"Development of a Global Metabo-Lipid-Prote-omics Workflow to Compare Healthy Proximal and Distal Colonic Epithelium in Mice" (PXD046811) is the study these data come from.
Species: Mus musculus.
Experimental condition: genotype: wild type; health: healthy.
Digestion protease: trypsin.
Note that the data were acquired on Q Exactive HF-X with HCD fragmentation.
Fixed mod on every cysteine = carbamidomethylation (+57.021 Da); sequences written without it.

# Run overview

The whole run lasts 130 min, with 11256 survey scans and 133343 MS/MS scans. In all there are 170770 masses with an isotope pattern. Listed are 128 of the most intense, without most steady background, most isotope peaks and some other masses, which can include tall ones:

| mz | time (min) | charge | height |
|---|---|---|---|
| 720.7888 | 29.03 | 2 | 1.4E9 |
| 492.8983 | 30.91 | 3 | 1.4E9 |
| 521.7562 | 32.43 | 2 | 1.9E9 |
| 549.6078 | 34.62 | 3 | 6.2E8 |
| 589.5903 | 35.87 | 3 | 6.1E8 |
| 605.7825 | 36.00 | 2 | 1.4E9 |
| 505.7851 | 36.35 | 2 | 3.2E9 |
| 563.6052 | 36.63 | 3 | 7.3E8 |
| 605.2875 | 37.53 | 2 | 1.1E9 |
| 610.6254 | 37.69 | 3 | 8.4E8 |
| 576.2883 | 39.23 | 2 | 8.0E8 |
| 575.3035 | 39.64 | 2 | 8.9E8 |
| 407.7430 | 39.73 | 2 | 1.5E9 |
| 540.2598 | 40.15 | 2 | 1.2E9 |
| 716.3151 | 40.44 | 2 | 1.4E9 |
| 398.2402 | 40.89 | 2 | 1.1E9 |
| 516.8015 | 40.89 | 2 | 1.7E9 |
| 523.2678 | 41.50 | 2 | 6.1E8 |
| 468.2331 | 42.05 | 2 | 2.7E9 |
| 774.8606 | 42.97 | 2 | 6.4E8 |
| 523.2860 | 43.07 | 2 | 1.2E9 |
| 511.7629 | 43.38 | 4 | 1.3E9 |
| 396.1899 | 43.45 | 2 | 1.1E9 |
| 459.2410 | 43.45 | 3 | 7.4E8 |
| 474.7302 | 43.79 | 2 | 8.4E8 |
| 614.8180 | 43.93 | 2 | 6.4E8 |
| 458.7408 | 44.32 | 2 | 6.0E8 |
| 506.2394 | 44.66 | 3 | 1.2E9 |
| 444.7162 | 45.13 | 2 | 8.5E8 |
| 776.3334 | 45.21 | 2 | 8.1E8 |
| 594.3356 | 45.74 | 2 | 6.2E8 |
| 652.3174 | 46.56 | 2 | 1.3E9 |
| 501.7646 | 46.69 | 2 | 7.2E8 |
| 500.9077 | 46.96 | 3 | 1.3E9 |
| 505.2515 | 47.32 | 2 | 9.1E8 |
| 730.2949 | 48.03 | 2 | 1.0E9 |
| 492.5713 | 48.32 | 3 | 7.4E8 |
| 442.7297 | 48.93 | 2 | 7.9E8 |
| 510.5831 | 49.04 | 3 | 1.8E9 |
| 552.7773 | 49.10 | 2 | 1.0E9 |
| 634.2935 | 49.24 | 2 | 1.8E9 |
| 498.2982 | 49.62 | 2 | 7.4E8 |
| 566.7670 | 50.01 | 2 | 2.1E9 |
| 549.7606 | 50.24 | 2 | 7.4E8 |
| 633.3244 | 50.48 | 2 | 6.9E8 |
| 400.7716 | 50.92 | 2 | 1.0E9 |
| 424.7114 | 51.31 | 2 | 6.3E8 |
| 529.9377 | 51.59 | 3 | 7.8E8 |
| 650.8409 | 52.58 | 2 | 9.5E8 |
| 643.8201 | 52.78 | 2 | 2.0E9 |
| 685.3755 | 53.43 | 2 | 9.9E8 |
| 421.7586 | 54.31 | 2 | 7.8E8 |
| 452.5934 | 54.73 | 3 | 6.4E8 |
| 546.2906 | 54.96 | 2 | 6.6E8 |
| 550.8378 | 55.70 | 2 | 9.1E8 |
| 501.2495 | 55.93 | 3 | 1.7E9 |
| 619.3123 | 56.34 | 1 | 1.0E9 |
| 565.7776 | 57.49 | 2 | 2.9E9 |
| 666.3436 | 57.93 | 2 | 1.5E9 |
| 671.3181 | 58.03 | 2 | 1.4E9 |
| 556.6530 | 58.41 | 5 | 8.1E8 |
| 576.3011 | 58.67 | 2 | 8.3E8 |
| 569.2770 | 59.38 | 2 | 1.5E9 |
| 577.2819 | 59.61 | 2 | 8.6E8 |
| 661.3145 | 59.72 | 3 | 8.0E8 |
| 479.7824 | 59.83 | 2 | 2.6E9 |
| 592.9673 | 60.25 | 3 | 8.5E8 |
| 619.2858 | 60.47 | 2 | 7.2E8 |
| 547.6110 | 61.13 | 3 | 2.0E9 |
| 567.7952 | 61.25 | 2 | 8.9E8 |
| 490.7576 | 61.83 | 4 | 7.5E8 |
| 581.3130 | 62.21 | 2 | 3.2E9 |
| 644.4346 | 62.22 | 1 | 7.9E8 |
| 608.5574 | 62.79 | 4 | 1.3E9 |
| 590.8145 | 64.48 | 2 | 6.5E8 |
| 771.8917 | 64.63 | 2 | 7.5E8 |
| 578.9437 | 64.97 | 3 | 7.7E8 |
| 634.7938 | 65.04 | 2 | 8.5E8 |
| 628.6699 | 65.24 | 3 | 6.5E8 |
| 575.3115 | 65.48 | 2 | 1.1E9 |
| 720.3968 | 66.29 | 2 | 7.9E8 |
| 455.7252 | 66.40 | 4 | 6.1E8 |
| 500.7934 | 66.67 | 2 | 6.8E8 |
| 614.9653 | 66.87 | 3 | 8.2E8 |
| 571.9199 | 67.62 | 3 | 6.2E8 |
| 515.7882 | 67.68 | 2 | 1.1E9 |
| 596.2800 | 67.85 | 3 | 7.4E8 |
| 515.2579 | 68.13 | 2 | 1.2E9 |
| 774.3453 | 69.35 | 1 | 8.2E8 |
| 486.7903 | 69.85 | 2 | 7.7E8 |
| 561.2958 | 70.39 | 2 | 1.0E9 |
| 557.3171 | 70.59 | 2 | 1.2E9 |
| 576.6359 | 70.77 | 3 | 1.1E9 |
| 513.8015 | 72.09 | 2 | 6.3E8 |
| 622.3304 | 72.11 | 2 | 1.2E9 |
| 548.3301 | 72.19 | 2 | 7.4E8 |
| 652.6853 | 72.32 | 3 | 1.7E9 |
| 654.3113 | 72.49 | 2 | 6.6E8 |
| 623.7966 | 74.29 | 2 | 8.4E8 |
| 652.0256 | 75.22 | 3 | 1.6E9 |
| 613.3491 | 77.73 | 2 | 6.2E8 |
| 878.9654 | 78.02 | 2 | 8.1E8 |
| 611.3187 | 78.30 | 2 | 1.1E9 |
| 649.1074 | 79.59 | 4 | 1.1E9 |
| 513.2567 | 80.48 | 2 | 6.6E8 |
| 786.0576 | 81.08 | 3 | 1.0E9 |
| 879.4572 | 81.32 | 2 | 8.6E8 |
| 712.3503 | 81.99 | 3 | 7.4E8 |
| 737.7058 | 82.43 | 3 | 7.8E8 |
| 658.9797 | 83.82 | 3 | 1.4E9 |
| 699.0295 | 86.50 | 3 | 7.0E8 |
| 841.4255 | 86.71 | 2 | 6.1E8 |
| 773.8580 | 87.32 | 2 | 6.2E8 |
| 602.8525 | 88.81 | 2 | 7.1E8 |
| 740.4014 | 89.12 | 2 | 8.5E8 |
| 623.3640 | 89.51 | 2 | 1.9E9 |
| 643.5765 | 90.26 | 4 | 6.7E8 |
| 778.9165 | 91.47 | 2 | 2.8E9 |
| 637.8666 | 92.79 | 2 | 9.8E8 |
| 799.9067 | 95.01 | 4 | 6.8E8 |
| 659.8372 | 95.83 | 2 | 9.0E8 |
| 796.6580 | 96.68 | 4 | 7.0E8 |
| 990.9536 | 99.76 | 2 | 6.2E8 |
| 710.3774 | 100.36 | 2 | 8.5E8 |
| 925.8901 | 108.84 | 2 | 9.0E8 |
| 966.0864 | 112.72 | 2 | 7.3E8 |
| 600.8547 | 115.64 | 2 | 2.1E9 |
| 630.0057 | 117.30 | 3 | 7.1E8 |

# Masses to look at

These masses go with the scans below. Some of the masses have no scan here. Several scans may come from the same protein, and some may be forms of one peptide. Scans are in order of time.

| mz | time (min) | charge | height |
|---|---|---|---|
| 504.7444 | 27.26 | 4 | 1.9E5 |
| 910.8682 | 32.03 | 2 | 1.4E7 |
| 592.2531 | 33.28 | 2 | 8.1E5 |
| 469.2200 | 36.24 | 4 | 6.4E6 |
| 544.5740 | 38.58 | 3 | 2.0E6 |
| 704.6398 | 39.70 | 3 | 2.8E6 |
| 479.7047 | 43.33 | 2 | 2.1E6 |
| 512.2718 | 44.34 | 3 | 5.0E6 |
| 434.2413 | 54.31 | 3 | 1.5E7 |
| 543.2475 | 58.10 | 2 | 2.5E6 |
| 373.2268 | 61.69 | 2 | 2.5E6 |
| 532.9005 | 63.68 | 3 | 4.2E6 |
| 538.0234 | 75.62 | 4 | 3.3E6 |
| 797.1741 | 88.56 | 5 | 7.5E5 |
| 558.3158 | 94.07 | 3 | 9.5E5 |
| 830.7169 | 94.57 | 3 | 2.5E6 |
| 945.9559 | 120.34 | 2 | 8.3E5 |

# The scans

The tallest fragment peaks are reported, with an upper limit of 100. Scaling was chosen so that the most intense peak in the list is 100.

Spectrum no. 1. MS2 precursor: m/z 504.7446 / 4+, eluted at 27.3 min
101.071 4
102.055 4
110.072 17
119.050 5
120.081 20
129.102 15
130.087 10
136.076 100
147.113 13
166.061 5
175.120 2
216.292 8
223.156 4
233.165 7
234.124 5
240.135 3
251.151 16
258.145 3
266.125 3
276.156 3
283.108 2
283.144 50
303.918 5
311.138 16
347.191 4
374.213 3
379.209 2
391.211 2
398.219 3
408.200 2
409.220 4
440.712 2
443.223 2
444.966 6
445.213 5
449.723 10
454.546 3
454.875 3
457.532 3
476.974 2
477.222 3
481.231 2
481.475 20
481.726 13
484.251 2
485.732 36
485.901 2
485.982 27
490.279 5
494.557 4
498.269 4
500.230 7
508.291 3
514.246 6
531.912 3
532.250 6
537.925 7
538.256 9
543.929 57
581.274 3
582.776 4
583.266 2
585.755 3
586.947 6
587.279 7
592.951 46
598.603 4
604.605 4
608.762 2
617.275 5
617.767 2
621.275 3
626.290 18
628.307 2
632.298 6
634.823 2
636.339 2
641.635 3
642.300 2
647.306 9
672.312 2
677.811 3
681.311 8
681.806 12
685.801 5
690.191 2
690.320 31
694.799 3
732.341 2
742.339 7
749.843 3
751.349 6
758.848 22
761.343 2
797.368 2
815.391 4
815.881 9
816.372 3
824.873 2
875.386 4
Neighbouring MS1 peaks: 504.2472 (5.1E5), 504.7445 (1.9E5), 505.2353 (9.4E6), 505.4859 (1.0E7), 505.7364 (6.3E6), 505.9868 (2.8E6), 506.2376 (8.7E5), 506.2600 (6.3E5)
Peptide candidates: no peptide assigned

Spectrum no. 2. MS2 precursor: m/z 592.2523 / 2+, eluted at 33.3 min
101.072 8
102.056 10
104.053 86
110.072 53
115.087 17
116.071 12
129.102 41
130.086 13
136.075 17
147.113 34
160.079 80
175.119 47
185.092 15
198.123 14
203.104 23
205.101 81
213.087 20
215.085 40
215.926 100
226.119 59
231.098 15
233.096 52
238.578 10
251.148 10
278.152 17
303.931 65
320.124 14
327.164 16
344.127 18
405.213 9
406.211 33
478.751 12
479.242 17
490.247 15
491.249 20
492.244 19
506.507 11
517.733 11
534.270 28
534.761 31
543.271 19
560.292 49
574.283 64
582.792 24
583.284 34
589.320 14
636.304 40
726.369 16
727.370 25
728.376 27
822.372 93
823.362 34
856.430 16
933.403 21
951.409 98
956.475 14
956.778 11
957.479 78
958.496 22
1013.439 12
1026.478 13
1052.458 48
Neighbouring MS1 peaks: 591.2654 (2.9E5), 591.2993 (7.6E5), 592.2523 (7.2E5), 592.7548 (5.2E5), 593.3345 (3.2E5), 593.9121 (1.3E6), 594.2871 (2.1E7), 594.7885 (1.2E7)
Peptide candidates:
  MTEGETEGAMK (prob. 0.99)
Protein: Optineurin (Optn, Q8K3K8)
Explained peaks:
E immonium 102.056
M immonium 104.053
y1-H2O 129.102
y1-NH3 130.086
y1 147.113
a2 205.101
b2-H2O 215.085
b2 233.096
y2 278.152
b3-H2O 344.127
y4 406.211
y10-H2O^2+ 517.733
y6 636.304
y8 822.372
y9-H2O 933.403
y9 951.409
y10 1052.458

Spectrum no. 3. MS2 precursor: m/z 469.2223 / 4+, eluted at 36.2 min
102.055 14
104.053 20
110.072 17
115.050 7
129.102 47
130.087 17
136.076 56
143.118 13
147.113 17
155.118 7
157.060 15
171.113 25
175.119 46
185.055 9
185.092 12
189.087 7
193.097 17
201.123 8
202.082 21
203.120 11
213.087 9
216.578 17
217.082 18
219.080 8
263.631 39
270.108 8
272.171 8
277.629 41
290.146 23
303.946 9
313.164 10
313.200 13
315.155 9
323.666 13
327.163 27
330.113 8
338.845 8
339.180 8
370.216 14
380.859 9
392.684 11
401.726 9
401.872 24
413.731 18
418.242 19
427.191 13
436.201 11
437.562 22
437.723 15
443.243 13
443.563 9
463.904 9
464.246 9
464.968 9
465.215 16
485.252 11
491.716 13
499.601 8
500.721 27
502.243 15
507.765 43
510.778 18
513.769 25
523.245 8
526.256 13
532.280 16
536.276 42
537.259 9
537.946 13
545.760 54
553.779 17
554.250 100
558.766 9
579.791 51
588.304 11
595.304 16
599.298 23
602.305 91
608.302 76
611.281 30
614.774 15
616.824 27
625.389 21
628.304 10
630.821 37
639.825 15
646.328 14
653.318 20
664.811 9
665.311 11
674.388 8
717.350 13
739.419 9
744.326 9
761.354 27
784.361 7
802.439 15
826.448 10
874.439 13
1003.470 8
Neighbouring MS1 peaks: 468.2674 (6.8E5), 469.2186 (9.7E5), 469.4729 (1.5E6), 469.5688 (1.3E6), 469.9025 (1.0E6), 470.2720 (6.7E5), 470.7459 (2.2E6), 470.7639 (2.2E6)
Peptide candidates:
  MREHVMSEIDNNKDR (prob. 0.99)
Protein: Nucleobindin-2 (Nucb2, P81117)
Explained peaks:
E immonium 102.055
M immonium 104.053
H immonium 110.072
y1 175.119
b4^2+ 277.629
y2 290.146
y5-NH3^2+ 315.155
y5^2+ 323.666
b5^2+ 327.163
b6^2+ 392.684
y3 418.242
b7-H2O^2+ 427.191
b7^2+ 436.201
y7^2+ 437.723
prec-NH3^4+ 464.968
prec-NH3^4+ isotope 465.215
b8-H2O^2+ 491.716
b8^2+ 500.721
y8^2+ 502.243
a4 526.256
y4 532.280
y9^2+ 545.760
b4 554.250
y10^2+ 611.281
b10^2+ 614.774
y5 646.328
b5 653.318
y6-NH3 744.326
y6 761.354
b6 784.361
y7 874.439

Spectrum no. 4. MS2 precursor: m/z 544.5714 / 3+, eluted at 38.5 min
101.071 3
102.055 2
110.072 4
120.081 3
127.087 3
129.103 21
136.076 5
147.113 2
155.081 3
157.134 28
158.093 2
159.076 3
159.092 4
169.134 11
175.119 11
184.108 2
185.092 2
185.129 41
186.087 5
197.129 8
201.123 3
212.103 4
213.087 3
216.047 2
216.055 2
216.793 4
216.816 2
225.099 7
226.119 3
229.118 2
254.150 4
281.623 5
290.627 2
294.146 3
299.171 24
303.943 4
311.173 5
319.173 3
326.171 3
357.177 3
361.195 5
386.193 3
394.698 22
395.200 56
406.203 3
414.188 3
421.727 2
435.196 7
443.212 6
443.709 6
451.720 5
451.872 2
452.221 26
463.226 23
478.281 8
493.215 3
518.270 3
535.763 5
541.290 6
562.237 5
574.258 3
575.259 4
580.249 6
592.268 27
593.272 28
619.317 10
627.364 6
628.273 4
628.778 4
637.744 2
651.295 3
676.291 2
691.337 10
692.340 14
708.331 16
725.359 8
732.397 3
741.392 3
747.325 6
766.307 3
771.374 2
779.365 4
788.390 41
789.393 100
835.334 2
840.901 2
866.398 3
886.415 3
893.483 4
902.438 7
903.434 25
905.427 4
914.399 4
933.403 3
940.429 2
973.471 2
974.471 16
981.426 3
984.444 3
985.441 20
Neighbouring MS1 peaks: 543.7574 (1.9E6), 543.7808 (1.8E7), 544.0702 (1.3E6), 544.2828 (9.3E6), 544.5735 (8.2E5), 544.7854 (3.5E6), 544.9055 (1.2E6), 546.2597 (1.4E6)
Peptide candidates: unidentified
A peptide near this m/z would explain some peaks: IANPVEGSSGR, 2+, precursor 543.78. Ions: y1 175.119, b2 185.129, b3 299.171, y3 319.173, y4 406.203, y5 463.226, y6 592.268, y7 691.337, y8 788.390, y9 902.438, y10 973.471

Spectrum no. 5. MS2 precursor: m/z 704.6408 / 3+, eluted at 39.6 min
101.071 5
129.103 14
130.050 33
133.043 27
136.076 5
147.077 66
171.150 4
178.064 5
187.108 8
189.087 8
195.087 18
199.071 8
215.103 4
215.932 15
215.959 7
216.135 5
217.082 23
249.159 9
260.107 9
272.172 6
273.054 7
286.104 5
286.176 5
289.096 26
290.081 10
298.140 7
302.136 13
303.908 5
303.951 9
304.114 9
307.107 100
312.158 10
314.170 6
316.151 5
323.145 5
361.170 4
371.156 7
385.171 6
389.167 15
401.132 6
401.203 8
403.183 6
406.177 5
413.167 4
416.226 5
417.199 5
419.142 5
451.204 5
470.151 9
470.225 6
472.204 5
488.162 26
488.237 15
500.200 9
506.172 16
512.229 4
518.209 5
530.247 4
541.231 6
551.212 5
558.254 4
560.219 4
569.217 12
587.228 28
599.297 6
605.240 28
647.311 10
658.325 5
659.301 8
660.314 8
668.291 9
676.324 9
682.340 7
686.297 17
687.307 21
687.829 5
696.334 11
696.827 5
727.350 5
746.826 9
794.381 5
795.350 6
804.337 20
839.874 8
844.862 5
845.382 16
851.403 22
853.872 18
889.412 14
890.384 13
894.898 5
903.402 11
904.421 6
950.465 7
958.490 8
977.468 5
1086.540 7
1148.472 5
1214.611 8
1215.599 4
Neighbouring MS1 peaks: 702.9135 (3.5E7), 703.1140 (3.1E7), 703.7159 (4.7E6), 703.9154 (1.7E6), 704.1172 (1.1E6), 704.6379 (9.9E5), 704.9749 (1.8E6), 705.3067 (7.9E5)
Peptide candidates:
  DTLSKDDDGNSKESDVVCQ (prob. 0.99)
Protein: Translation initiation factor IF-3, mitochondrial (Mtif3, Q9CZD5)
Explained peaks:
Q immonium 101.071
y1-NH3 130.050
C(cam) immonium 133.043
y1 147.077
a2 189.087
b2-H2O 199.071
b2 217.082
y2-H2O 289.096
y2-NH3 290.081
int SDV 302.136
y2 307.107
b3-H2O 312.158
int DVV 314.170
int SDVV 401.203
y3 406.177
b4 417.199
b14^2+ 746.826
b15^2+ 804.337
b16-H2O^2+ 844.862
b16^2+ 853.872
b17-NH3^2+ 894.898
b17^2+ 903.402
b11 1148.472

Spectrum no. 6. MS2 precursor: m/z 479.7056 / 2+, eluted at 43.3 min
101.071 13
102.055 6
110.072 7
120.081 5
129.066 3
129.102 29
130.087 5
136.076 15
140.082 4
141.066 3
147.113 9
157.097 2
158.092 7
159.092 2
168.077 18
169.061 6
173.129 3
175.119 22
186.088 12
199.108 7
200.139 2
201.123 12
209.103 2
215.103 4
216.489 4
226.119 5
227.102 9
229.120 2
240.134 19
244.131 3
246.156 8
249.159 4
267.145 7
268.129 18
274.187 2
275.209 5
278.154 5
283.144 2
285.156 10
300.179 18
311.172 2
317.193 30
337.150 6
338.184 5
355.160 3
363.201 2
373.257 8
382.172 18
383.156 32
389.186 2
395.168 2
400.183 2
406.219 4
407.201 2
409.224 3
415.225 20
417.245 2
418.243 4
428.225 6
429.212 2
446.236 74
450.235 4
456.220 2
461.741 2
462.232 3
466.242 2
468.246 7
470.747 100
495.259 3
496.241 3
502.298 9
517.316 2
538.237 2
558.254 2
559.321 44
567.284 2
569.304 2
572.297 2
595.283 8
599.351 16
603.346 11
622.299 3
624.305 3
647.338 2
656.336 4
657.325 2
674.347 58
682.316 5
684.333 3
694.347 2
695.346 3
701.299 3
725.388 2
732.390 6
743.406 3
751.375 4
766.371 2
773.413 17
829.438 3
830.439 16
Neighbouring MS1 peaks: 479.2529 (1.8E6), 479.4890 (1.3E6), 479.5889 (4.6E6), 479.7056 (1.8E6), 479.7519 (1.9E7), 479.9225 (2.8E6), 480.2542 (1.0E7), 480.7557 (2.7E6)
Peptide candidates:
  QEYMEMK (prob. 0.90)
Protein: E3 ubiquitin/ISG15 ligase TRIM25 (Trim25, Q61510)
Explained peaks:
a1 101.071
E immonium 102.055
y1-H2O 129.102
y1-NH3 130.087
Y immonium 136.076
y1 147.113
y2 278.154
y3-H2O 389.186
y4 538.237
y5 701.299
Further peaks fit a co-eluting peptide: QGVDIEAAR, 2+, precursor 479.75. Ions: y1 175.119, b2 186.088, y2 246.156, b3 285.156, y3 317.193, b4 400.183, y4 446.236, y5 559.321, y6 674.347, y7 773.413, y8 830.439

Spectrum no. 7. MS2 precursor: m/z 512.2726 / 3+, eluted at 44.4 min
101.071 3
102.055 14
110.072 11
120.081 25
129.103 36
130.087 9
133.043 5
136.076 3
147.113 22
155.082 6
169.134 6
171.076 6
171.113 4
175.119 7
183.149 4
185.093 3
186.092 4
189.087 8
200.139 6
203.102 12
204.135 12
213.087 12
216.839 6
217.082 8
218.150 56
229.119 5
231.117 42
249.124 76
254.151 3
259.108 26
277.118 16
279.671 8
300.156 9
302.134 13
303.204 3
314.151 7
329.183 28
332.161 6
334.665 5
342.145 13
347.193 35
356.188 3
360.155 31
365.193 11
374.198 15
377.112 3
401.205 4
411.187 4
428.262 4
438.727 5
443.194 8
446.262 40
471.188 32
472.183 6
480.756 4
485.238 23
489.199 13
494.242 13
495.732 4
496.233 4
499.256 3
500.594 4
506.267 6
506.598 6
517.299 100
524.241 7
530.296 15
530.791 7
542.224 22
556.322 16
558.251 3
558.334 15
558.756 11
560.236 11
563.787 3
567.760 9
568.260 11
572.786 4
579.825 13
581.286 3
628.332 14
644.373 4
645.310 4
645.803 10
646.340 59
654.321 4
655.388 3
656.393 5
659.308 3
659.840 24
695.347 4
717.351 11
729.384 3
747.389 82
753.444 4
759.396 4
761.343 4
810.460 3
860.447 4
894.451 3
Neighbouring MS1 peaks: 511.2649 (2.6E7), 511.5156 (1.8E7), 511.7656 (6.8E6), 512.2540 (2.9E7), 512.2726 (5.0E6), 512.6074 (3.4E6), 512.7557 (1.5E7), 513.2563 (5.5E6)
Peptide candidates:
  KVYFHTDAAQAVGK (prob. 0.90)
Protein: Cysteine desulfurase (Nfs1, Q9Z1J3)
Explained peaks:
Q immonium 101.071
H immonium 110.072
F immonium 120.081
y1-H2O 129.103
y1-NH3 130.087
Y immonium 136.076
y1 147.113
y2 204.135
y3 303.204
b5-H2O^2+ 329.183
y10^2+ 499.256
prec-H2O^3+ 506.267
prec-NH3^3+ 506.598
y11-H2O^2+ 563.787
y11^2+ 572.786
b10^2+ 581.286
y7 644.373
y12-H2O^2+ 645.310
y12-NH3^2+ 645.803
y12^2+ 654.321
y13-NH3^2+ 695.347
y8 759.396
y9 860.447
Further peaks fit a co-eluting peptide: EFTEAVEAK, 2+, precursor 512.25. Ions: y2 218.150, b2 277.118, y3 347.193, y4 446.262, y5 517.299, y6 646.340, y7 747.389, y8 894.451

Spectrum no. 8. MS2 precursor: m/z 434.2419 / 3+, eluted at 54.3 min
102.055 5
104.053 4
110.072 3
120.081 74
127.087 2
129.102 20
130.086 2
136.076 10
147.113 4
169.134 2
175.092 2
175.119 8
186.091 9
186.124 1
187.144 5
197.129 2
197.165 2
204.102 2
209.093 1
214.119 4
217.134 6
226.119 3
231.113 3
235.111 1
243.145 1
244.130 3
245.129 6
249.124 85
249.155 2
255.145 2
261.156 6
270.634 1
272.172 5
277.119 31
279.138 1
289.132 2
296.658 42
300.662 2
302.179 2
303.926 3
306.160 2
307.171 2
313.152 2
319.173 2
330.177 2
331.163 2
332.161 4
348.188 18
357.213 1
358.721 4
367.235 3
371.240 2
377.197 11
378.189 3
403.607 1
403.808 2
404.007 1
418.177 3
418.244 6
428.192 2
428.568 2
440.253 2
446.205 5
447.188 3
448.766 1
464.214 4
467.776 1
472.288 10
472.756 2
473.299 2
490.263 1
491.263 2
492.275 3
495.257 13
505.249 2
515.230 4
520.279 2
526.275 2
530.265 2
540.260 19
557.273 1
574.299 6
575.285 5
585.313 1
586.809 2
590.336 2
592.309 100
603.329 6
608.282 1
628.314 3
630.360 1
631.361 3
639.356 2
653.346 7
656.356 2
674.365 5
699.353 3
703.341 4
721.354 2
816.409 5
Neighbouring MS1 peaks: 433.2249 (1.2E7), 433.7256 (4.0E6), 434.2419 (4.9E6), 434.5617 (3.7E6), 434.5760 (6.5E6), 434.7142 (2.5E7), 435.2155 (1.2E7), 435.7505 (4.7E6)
Peptide candidates:
  KIDKYLYAMR (prob. 0.90)
Protein: Hexokinase-1 (Hk1, P17710)
Explained peaks:
M immonium 104.053
Y immonium 136.076
y1 175.119
y4^2+ 270.634
y2-NH3 289.132
y2 306.160
b3 357.213
y3 377.197
prec-NH3^3+ 428.568
y7^2+ 472.756
y8^2+ 530.265
y4 540.260
y9^2+ 586.809
b5-H2O 630.360
y5 653.346
y6 816.409
Further peaks fit a co-eluting peptide: KCEPIAMTVPR, 3+, precursor 434.56. Ions: y2 272.172, y3 371.240, b3 418.177, y4 472.288, b4 515.230, y5 603.329, b5 628.314, y6 674.365, b6 699.353

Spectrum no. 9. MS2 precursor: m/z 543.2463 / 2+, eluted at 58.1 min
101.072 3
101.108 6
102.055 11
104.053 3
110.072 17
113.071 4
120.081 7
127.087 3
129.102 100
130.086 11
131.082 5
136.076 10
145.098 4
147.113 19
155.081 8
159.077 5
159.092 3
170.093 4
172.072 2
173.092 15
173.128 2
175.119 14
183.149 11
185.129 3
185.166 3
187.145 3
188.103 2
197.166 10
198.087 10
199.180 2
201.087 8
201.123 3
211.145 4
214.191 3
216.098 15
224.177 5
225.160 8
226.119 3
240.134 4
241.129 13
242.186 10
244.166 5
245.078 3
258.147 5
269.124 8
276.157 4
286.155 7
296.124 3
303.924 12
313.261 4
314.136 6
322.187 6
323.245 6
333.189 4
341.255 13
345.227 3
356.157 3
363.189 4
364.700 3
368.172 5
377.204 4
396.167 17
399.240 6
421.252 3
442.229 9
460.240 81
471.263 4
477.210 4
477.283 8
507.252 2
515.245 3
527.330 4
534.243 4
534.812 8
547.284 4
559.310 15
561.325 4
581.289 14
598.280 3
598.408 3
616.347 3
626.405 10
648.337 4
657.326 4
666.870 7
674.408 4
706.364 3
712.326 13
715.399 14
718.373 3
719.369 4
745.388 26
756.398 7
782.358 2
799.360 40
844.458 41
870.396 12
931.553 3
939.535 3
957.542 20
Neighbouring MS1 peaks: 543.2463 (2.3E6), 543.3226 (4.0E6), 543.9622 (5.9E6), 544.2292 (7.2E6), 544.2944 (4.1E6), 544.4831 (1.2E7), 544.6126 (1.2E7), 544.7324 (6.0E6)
Peptide candidates:
  GGTASMCVFR (prob. 0.99)
Protein: Translation initiation factor IF-3, mitochondrial (Mtif3, Q9CZD5)
Explained peaks:
M immonium 104.053
F immonium 120.081
y1 175.119
a3 188.103
b3-H2O 198.087
b3 216.098
b4-H2O 269.124
y2 322.187
b5-H2O 356.157
y3 421.252
prec-H2O^2+ 534.243
y4 581.289
y5 712.326
y6 799.360
y7 870.396
Further peaks fit a co-eluting peptide: KLVWVPSEK, 2+, precursor 543.32. Ions: y1 147.113, b2 242.186, y2 276.157, b3 341.255, y3 363.189, y4 460.240, y5 559.310, b5 626.405, y6 745.388, y7 844.458, b8 939.535, y8 957.542

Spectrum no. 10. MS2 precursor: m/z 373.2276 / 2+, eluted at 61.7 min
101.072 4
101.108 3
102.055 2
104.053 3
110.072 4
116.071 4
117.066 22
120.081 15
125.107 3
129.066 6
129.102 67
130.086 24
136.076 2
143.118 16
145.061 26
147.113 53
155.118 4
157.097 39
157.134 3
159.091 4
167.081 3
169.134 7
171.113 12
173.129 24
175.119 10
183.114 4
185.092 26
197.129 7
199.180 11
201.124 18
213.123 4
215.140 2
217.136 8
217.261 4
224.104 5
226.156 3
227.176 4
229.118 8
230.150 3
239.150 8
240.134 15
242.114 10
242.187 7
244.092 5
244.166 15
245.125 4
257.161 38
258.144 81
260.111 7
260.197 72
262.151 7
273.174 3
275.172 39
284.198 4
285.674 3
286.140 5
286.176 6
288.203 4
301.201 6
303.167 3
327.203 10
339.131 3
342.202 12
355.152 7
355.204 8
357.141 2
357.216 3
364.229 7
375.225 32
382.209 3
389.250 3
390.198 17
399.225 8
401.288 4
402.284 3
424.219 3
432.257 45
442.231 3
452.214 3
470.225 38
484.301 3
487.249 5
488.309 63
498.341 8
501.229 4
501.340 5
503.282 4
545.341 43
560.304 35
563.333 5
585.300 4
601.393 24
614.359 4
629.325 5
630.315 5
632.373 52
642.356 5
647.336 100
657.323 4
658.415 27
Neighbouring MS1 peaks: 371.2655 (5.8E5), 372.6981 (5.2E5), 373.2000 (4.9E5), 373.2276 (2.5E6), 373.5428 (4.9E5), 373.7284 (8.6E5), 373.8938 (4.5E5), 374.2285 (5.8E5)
Peptide candidates:
  SGIIDLK (prob. 0.95)
Protein: Cysteine desulfurase (Nfs1, Q9Z1J3)
Explained peaks:
K immonium 101.108
a2 117.066
y1-H2O 129.102
y1-NH3 130.086
b2 145.061
y1 147.113
a3 230.150
b3-H2O 240.134
y2-H2O 242.187
b3 258.144
y2 260.197
int GII 284.198
y5^2+ 301.201
int IID 342.202
y3-H2O 357.216
y3 375.225
int GIID 399.225
y4 488.309
y5 601.393
y6 658.415

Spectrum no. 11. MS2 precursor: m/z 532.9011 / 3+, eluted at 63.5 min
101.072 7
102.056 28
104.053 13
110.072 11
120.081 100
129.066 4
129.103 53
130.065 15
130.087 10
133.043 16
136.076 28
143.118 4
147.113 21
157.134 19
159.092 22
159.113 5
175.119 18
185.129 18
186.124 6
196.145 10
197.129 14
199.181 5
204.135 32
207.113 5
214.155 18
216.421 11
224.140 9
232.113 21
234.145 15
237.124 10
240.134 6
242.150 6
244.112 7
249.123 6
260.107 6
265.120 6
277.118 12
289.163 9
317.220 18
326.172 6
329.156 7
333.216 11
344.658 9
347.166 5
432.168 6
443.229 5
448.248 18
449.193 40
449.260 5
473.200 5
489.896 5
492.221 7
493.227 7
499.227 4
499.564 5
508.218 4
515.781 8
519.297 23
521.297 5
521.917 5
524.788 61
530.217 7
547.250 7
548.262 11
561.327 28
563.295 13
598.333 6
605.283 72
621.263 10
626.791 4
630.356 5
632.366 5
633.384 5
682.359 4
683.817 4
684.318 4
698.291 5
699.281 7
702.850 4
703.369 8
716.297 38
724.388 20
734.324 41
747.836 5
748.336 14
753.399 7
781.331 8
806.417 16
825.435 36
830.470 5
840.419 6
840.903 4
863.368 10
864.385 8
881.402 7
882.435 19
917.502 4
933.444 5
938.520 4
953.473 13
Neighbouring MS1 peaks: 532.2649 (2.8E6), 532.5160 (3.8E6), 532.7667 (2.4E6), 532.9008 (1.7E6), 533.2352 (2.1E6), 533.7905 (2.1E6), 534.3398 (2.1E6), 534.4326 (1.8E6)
Peptide candidates:
  KNDDGWFEGVCNR (prob. 0.99)
Protein: Abl interactor 1 (Abi1, Q8CBW3)
Explained peaks:
E immonium 102.056
F immonium 120.081
C(cam) immonium 133.043
W immonium 159.092
y1 175.119
y2 289.163
y3-NH3 432.168
y3 449.193
b4 473.200
b5 530.217
y4 548.262
y5 605.283
b6-H2O 698.291
b6-NH3 699.281
b6 716.297
y6 734.324
b7 863.368
y7 881.402

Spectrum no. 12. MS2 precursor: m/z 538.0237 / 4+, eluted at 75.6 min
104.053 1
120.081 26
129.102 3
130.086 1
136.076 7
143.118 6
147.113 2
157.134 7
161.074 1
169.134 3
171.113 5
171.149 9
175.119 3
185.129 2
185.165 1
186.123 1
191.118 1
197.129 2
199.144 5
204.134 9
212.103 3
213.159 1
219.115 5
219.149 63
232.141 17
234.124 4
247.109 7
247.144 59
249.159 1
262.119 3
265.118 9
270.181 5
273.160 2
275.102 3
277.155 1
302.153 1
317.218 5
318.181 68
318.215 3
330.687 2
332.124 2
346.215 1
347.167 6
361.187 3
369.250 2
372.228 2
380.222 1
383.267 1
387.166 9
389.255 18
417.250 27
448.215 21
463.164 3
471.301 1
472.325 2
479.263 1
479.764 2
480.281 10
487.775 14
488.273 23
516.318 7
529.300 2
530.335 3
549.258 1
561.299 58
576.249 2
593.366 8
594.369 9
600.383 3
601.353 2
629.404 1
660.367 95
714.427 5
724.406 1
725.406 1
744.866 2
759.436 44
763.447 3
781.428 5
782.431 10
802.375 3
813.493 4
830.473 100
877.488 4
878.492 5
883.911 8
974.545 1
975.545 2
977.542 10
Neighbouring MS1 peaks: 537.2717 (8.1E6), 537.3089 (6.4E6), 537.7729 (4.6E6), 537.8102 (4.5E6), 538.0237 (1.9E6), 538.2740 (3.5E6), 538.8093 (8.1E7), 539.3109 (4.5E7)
Peptide candidates:
  VVAIYDYTKDKDDELSFK (prob. 0.90)
Protein: Abl interactor 1 (Abi1, Q8CBW3)
Explained peaks:
F immonium 120.081
y1-H2O 129.102
y1-NH3 130.086
Y immonium 136.076
y1 147.113
a2 171.149
b2 199.144
b3 270.181
y2-NH3 277.155
b4 383.267
y12^2+ 744.866
y13^2+ 802.375
y14^2+ 883.911
Further peaks fit a co-eluting peptide: VFAVVITDGR, 2+, precursor 538.81. Ions: y1 175.119, y2 232.141, b2 247.144, b3 318.181, y3 347.167, b4 417.250, y4 448.215, b5 516.318, y5 561.299, b6 629.404, y6 660.367, y7 759.436, y8 830.473, y9 977.542

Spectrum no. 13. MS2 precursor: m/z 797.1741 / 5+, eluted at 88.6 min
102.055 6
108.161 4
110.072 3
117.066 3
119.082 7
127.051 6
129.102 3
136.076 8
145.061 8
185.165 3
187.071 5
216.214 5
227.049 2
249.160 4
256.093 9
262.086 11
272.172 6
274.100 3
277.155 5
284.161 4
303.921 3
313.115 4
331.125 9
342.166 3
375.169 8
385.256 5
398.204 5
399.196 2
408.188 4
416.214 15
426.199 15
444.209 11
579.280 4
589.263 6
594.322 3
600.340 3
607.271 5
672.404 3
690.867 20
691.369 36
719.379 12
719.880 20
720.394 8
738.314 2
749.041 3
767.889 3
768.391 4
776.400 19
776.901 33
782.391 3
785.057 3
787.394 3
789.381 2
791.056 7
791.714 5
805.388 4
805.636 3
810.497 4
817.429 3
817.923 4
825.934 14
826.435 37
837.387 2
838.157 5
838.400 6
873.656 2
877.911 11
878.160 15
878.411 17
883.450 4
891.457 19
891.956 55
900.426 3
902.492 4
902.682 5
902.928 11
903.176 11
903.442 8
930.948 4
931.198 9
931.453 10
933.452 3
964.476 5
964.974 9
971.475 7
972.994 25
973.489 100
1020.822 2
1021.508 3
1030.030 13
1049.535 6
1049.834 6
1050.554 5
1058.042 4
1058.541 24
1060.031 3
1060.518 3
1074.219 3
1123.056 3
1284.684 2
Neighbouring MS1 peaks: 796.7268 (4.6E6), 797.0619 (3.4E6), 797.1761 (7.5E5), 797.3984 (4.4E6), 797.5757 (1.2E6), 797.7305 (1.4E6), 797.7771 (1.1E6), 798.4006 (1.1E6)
Peptide candidates: unidentified
A peptide near this m/z would explain some peaks: GSEGLYMVNGPPHFTESTVLPR, 3+, precursor 796.73. Ions: b2 145.061, y2 272.172, b4 331.125, y3 385.256, b5 444.209, b6 607.271, y6 672.404, b7 738.314, y8 902.492

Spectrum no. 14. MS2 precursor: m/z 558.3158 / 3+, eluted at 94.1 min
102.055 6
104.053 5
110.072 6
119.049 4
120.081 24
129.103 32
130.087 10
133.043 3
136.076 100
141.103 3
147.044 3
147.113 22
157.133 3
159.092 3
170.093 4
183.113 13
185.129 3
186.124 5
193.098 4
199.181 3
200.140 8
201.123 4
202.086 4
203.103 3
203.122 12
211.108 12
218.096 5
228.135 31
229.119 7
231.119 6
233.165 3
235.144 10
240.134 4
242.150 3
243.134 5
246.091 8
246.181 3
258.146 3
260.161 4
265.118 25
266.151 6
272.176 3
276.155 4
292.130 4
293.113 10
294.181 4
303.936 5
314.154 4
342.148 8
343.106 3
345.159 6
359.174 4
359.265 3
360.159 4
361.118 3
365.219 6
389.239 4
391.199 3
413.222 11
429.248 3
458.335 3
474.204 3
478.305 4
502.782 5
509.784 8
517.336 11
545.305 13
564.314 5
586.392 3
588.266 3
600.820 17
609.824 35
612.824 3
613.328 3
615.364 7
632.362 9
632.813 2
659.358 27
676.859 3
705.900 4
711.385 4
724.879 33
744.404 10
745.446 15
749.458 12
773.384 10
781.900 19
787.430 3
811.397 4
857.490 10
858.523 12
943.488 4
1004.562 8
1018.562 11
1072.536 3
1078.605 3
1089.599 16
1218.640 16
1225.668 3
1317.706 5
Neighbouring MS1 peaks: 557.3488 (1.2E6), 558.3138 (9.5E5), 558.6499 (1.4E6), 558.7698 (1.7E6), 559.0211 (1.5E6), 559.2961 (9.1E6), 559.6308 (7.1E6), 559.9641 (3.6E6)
Peptide candidates:
  VYGKFDTIYQVLVK (prob. 0.99)
Protein: E3 ubiquitin/ISG15 ligase TRIM25 (Trim25, Q61510)
Explained peaks:
F immonium 120.081
y1-H2O 129.103
y1-NH3 130.087
Y immonium 136.076
y1 147.113
a2 235.144
y2 246.181
y3 359.265
int KFD 391.199
y4 458.335
y5 586.392
y12^2+ 705.900
y6 749.458
y13^2+ 787.430
b7 811.397
y9 1078.605
y10 1225.668
Further peaks fit a co-eluting peptide: LNMVEACLLDKLEK, 3+, precursor 559.30. Ions: b2 228.135, y2 276.155, b3 359.174, y3 389.239, y4 517.336, y5 632.362, y6 745.446, y7 858.523, y8 1018.562, y9 1089.599, y10 1218.640, y11 1317.706

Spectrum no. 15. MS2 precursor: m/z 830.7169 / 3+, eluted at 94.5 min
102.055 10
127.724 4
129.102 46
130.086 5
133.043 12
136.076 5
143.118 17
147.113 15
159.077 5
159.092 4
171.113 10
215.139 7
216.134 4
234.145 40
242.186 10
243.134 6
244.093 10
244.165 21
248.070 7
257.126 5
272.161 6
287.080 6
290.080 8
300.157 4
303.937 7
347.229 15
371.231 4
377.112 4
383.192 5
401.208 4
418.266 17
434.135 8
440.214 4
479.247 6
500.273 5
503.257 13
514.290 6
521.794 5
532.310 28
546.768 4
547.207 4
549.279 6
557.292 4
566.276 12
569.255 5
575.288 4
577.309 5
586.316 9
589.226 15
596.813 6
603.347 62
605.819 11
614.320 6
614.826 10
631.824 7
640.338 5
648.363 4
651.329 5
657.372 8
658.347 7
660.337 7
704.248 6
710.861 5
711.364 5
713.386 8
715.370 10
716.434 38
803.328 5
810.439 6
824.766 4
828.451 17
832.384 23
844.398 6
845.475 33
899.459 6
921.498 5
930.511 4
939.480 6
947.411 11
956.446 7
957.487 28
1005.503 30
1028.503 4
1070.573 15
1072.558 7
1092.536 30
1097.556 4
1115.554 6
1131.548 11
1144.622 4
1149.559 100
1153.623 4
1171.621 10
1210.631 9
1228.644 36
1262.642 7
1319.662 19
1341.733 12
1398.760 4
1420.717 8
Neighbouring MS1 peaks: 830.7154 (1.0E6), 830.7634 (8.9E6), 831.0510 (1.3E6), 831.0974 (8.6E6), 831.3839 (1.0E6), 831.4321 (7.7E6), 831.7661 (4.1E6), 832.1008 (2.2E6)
Peptide candidates:
  DQLKEVWEETDGLDPNDFDPK (prob. 0.90)
Protein: Nucleobindin-2 (Nucb2, P81117)
Explained peaks:
E immonium 102.055
y1-H2O 129.102
y1-NH3 130.086
y1 147.113
W immonium 159.092
b2 244.093
y2 244.165
a5 586.316
b5 614.320
b6 713.386
y7 832.384
b7 899.459
y8 947.411
b8 1028.503
Further peaks fit a co-eluting peptide: IKEEGTGIELTGIGSCEIANALSK, 3+, precursor 830.76. Ions: y2 234.145, b2 242.186, y3 347.229, b3 371.231, y4 418.266, b4 500.273, y5 532.310, b5 557.292, y6 603.347, y7 716.434, b8 828.451, y8 845.475, b9 957.487, y9 1005.503, b10 1070.573, y10 1092.536, y11 1149.559, b11 1171.621, b12 1228.644, y12 1262.642, y13 1319.662, b13 1341.733, y14 1420.717

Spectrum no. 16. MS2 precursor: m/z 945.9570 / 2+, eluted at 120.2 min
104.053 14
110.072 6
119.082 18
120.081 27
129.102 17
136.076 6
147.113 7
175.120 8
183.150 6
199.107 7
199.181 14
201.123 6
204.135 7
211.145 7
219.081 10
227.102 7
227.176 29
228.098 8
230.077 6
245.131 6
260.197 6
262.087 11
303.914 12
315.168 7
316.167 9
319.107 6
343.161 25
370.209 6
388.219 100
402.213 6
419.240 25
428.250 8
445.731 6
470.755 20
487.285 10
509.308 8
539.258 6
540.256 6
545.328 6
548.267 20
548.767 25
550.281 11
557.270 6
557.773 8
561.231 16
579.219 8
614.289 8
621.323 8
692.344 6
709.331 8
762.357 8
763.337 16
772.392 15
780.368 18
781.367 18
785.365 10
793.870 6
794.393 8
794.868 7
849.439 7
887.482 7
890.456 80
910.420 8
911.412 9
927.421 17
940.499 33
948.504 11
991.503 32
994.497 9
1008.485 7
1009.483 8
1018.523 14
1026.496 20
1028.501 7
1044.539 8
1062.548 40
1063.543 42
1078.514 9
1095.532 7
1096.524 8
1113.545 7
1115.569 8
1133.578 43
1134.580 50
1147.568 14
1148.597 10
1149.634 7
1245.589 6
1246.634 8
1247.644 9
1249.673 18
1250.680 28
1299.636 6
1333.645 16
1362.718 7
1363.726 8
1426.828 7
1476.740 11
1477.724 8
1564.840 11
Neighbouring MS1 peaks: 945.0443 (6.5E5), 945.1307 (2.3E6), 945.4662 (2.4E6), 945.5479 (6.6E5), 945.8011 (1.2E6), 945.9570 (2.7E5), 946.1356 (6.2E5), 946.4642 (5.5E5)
Peptide candidates:
  EMSPLWEMVQDGIDLK (prob. 0.90)
Protein: Cysteine desulfurase (Nfs1, Q9Z1J3)
Explained peaks:
M immonium 104.053
y1-H2O 129.102
y1 147.113
y2 260.197
y5 545.328
y13^2+ 772.392
y8 887.482
y9 1018.523
y10 1147.568
y11 1333.645

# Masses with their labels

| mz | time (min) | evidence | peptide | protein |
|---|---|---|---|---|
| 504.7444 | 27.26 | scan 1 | unlabelled | - |
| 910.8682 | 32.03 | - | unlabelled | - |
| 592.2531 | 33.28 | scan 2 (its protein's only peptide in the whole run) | MTEGETEGAMK | Optn (rests on one peptide) |
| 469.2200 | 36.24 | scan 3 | MREHVMSEIDNNKDR | Nucb2 |
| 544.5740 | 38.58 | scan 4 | unlabelled | - |
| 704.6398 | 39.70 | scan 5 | DTLSKDDDGNSKESDVVCQ | Mtif3 |
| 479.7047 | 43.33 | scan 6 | QEYMEMK | Trim25 |
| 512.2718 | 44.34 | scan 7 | KVYFHTDAAQAVGK | Nfs1 |
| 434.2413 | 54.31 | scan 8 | KIDKYLYAMR | Hk1 |
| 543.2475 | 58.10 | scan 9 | GGTASMCVFR | Mtif3 |
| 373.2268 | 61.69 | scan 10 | SGIIDLK | Nfs1 |
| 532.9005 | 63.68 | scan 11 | KNDDGWFEGVCNR | Abi1 |
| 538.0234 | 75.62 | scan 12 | VVAIYDYTKDKDDELSFK | Abi1 |
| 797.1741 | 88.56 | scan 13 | unlabelled | - |
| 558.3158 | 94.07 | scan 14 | VYGKFDTIYQVLVK | Trim25 |
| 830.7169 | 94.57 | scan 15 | DQLKEVWEETDGLDPNDFDPK | Nucb2 |
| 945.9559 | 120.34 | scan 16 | EMSPLWEMVQDGIDLK | Nfs1 |

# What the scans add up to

- Scans 3 and 15: 2 peptides of Nucleobindin-2 (Nucb2, P81117). These scans cover residues 227-247 and 297-311 of its 420 residues.
- Scans 5 and 9: 2 peptides of Translation initiation factor IF-3, mitochondrial (Mtif3, Q9CZD5). These scans cover residues 229-238 and 258-276 of its 276 residues.
- Scans 6 and 14: 2 peptides of E3 ubiquitin/ISG15 ligase TRIM25 (Trim25, Q61510). These scans cover residues 242-248 and 269-282 of its 634 residues.
- Scans 7, 10 and 16: 3 peptides of Cysteine desulfurase (Nfs1, Q9Z1J3). These scans cover residues 183-189, 228-241 and 437-452 of its 459 residues.
- Scans 11 and 12: 2 peptides of Abl interactor 1 (Abi1, Q8CBW3). These scans cover residues 424-441 and 451-463 of its 481 residues.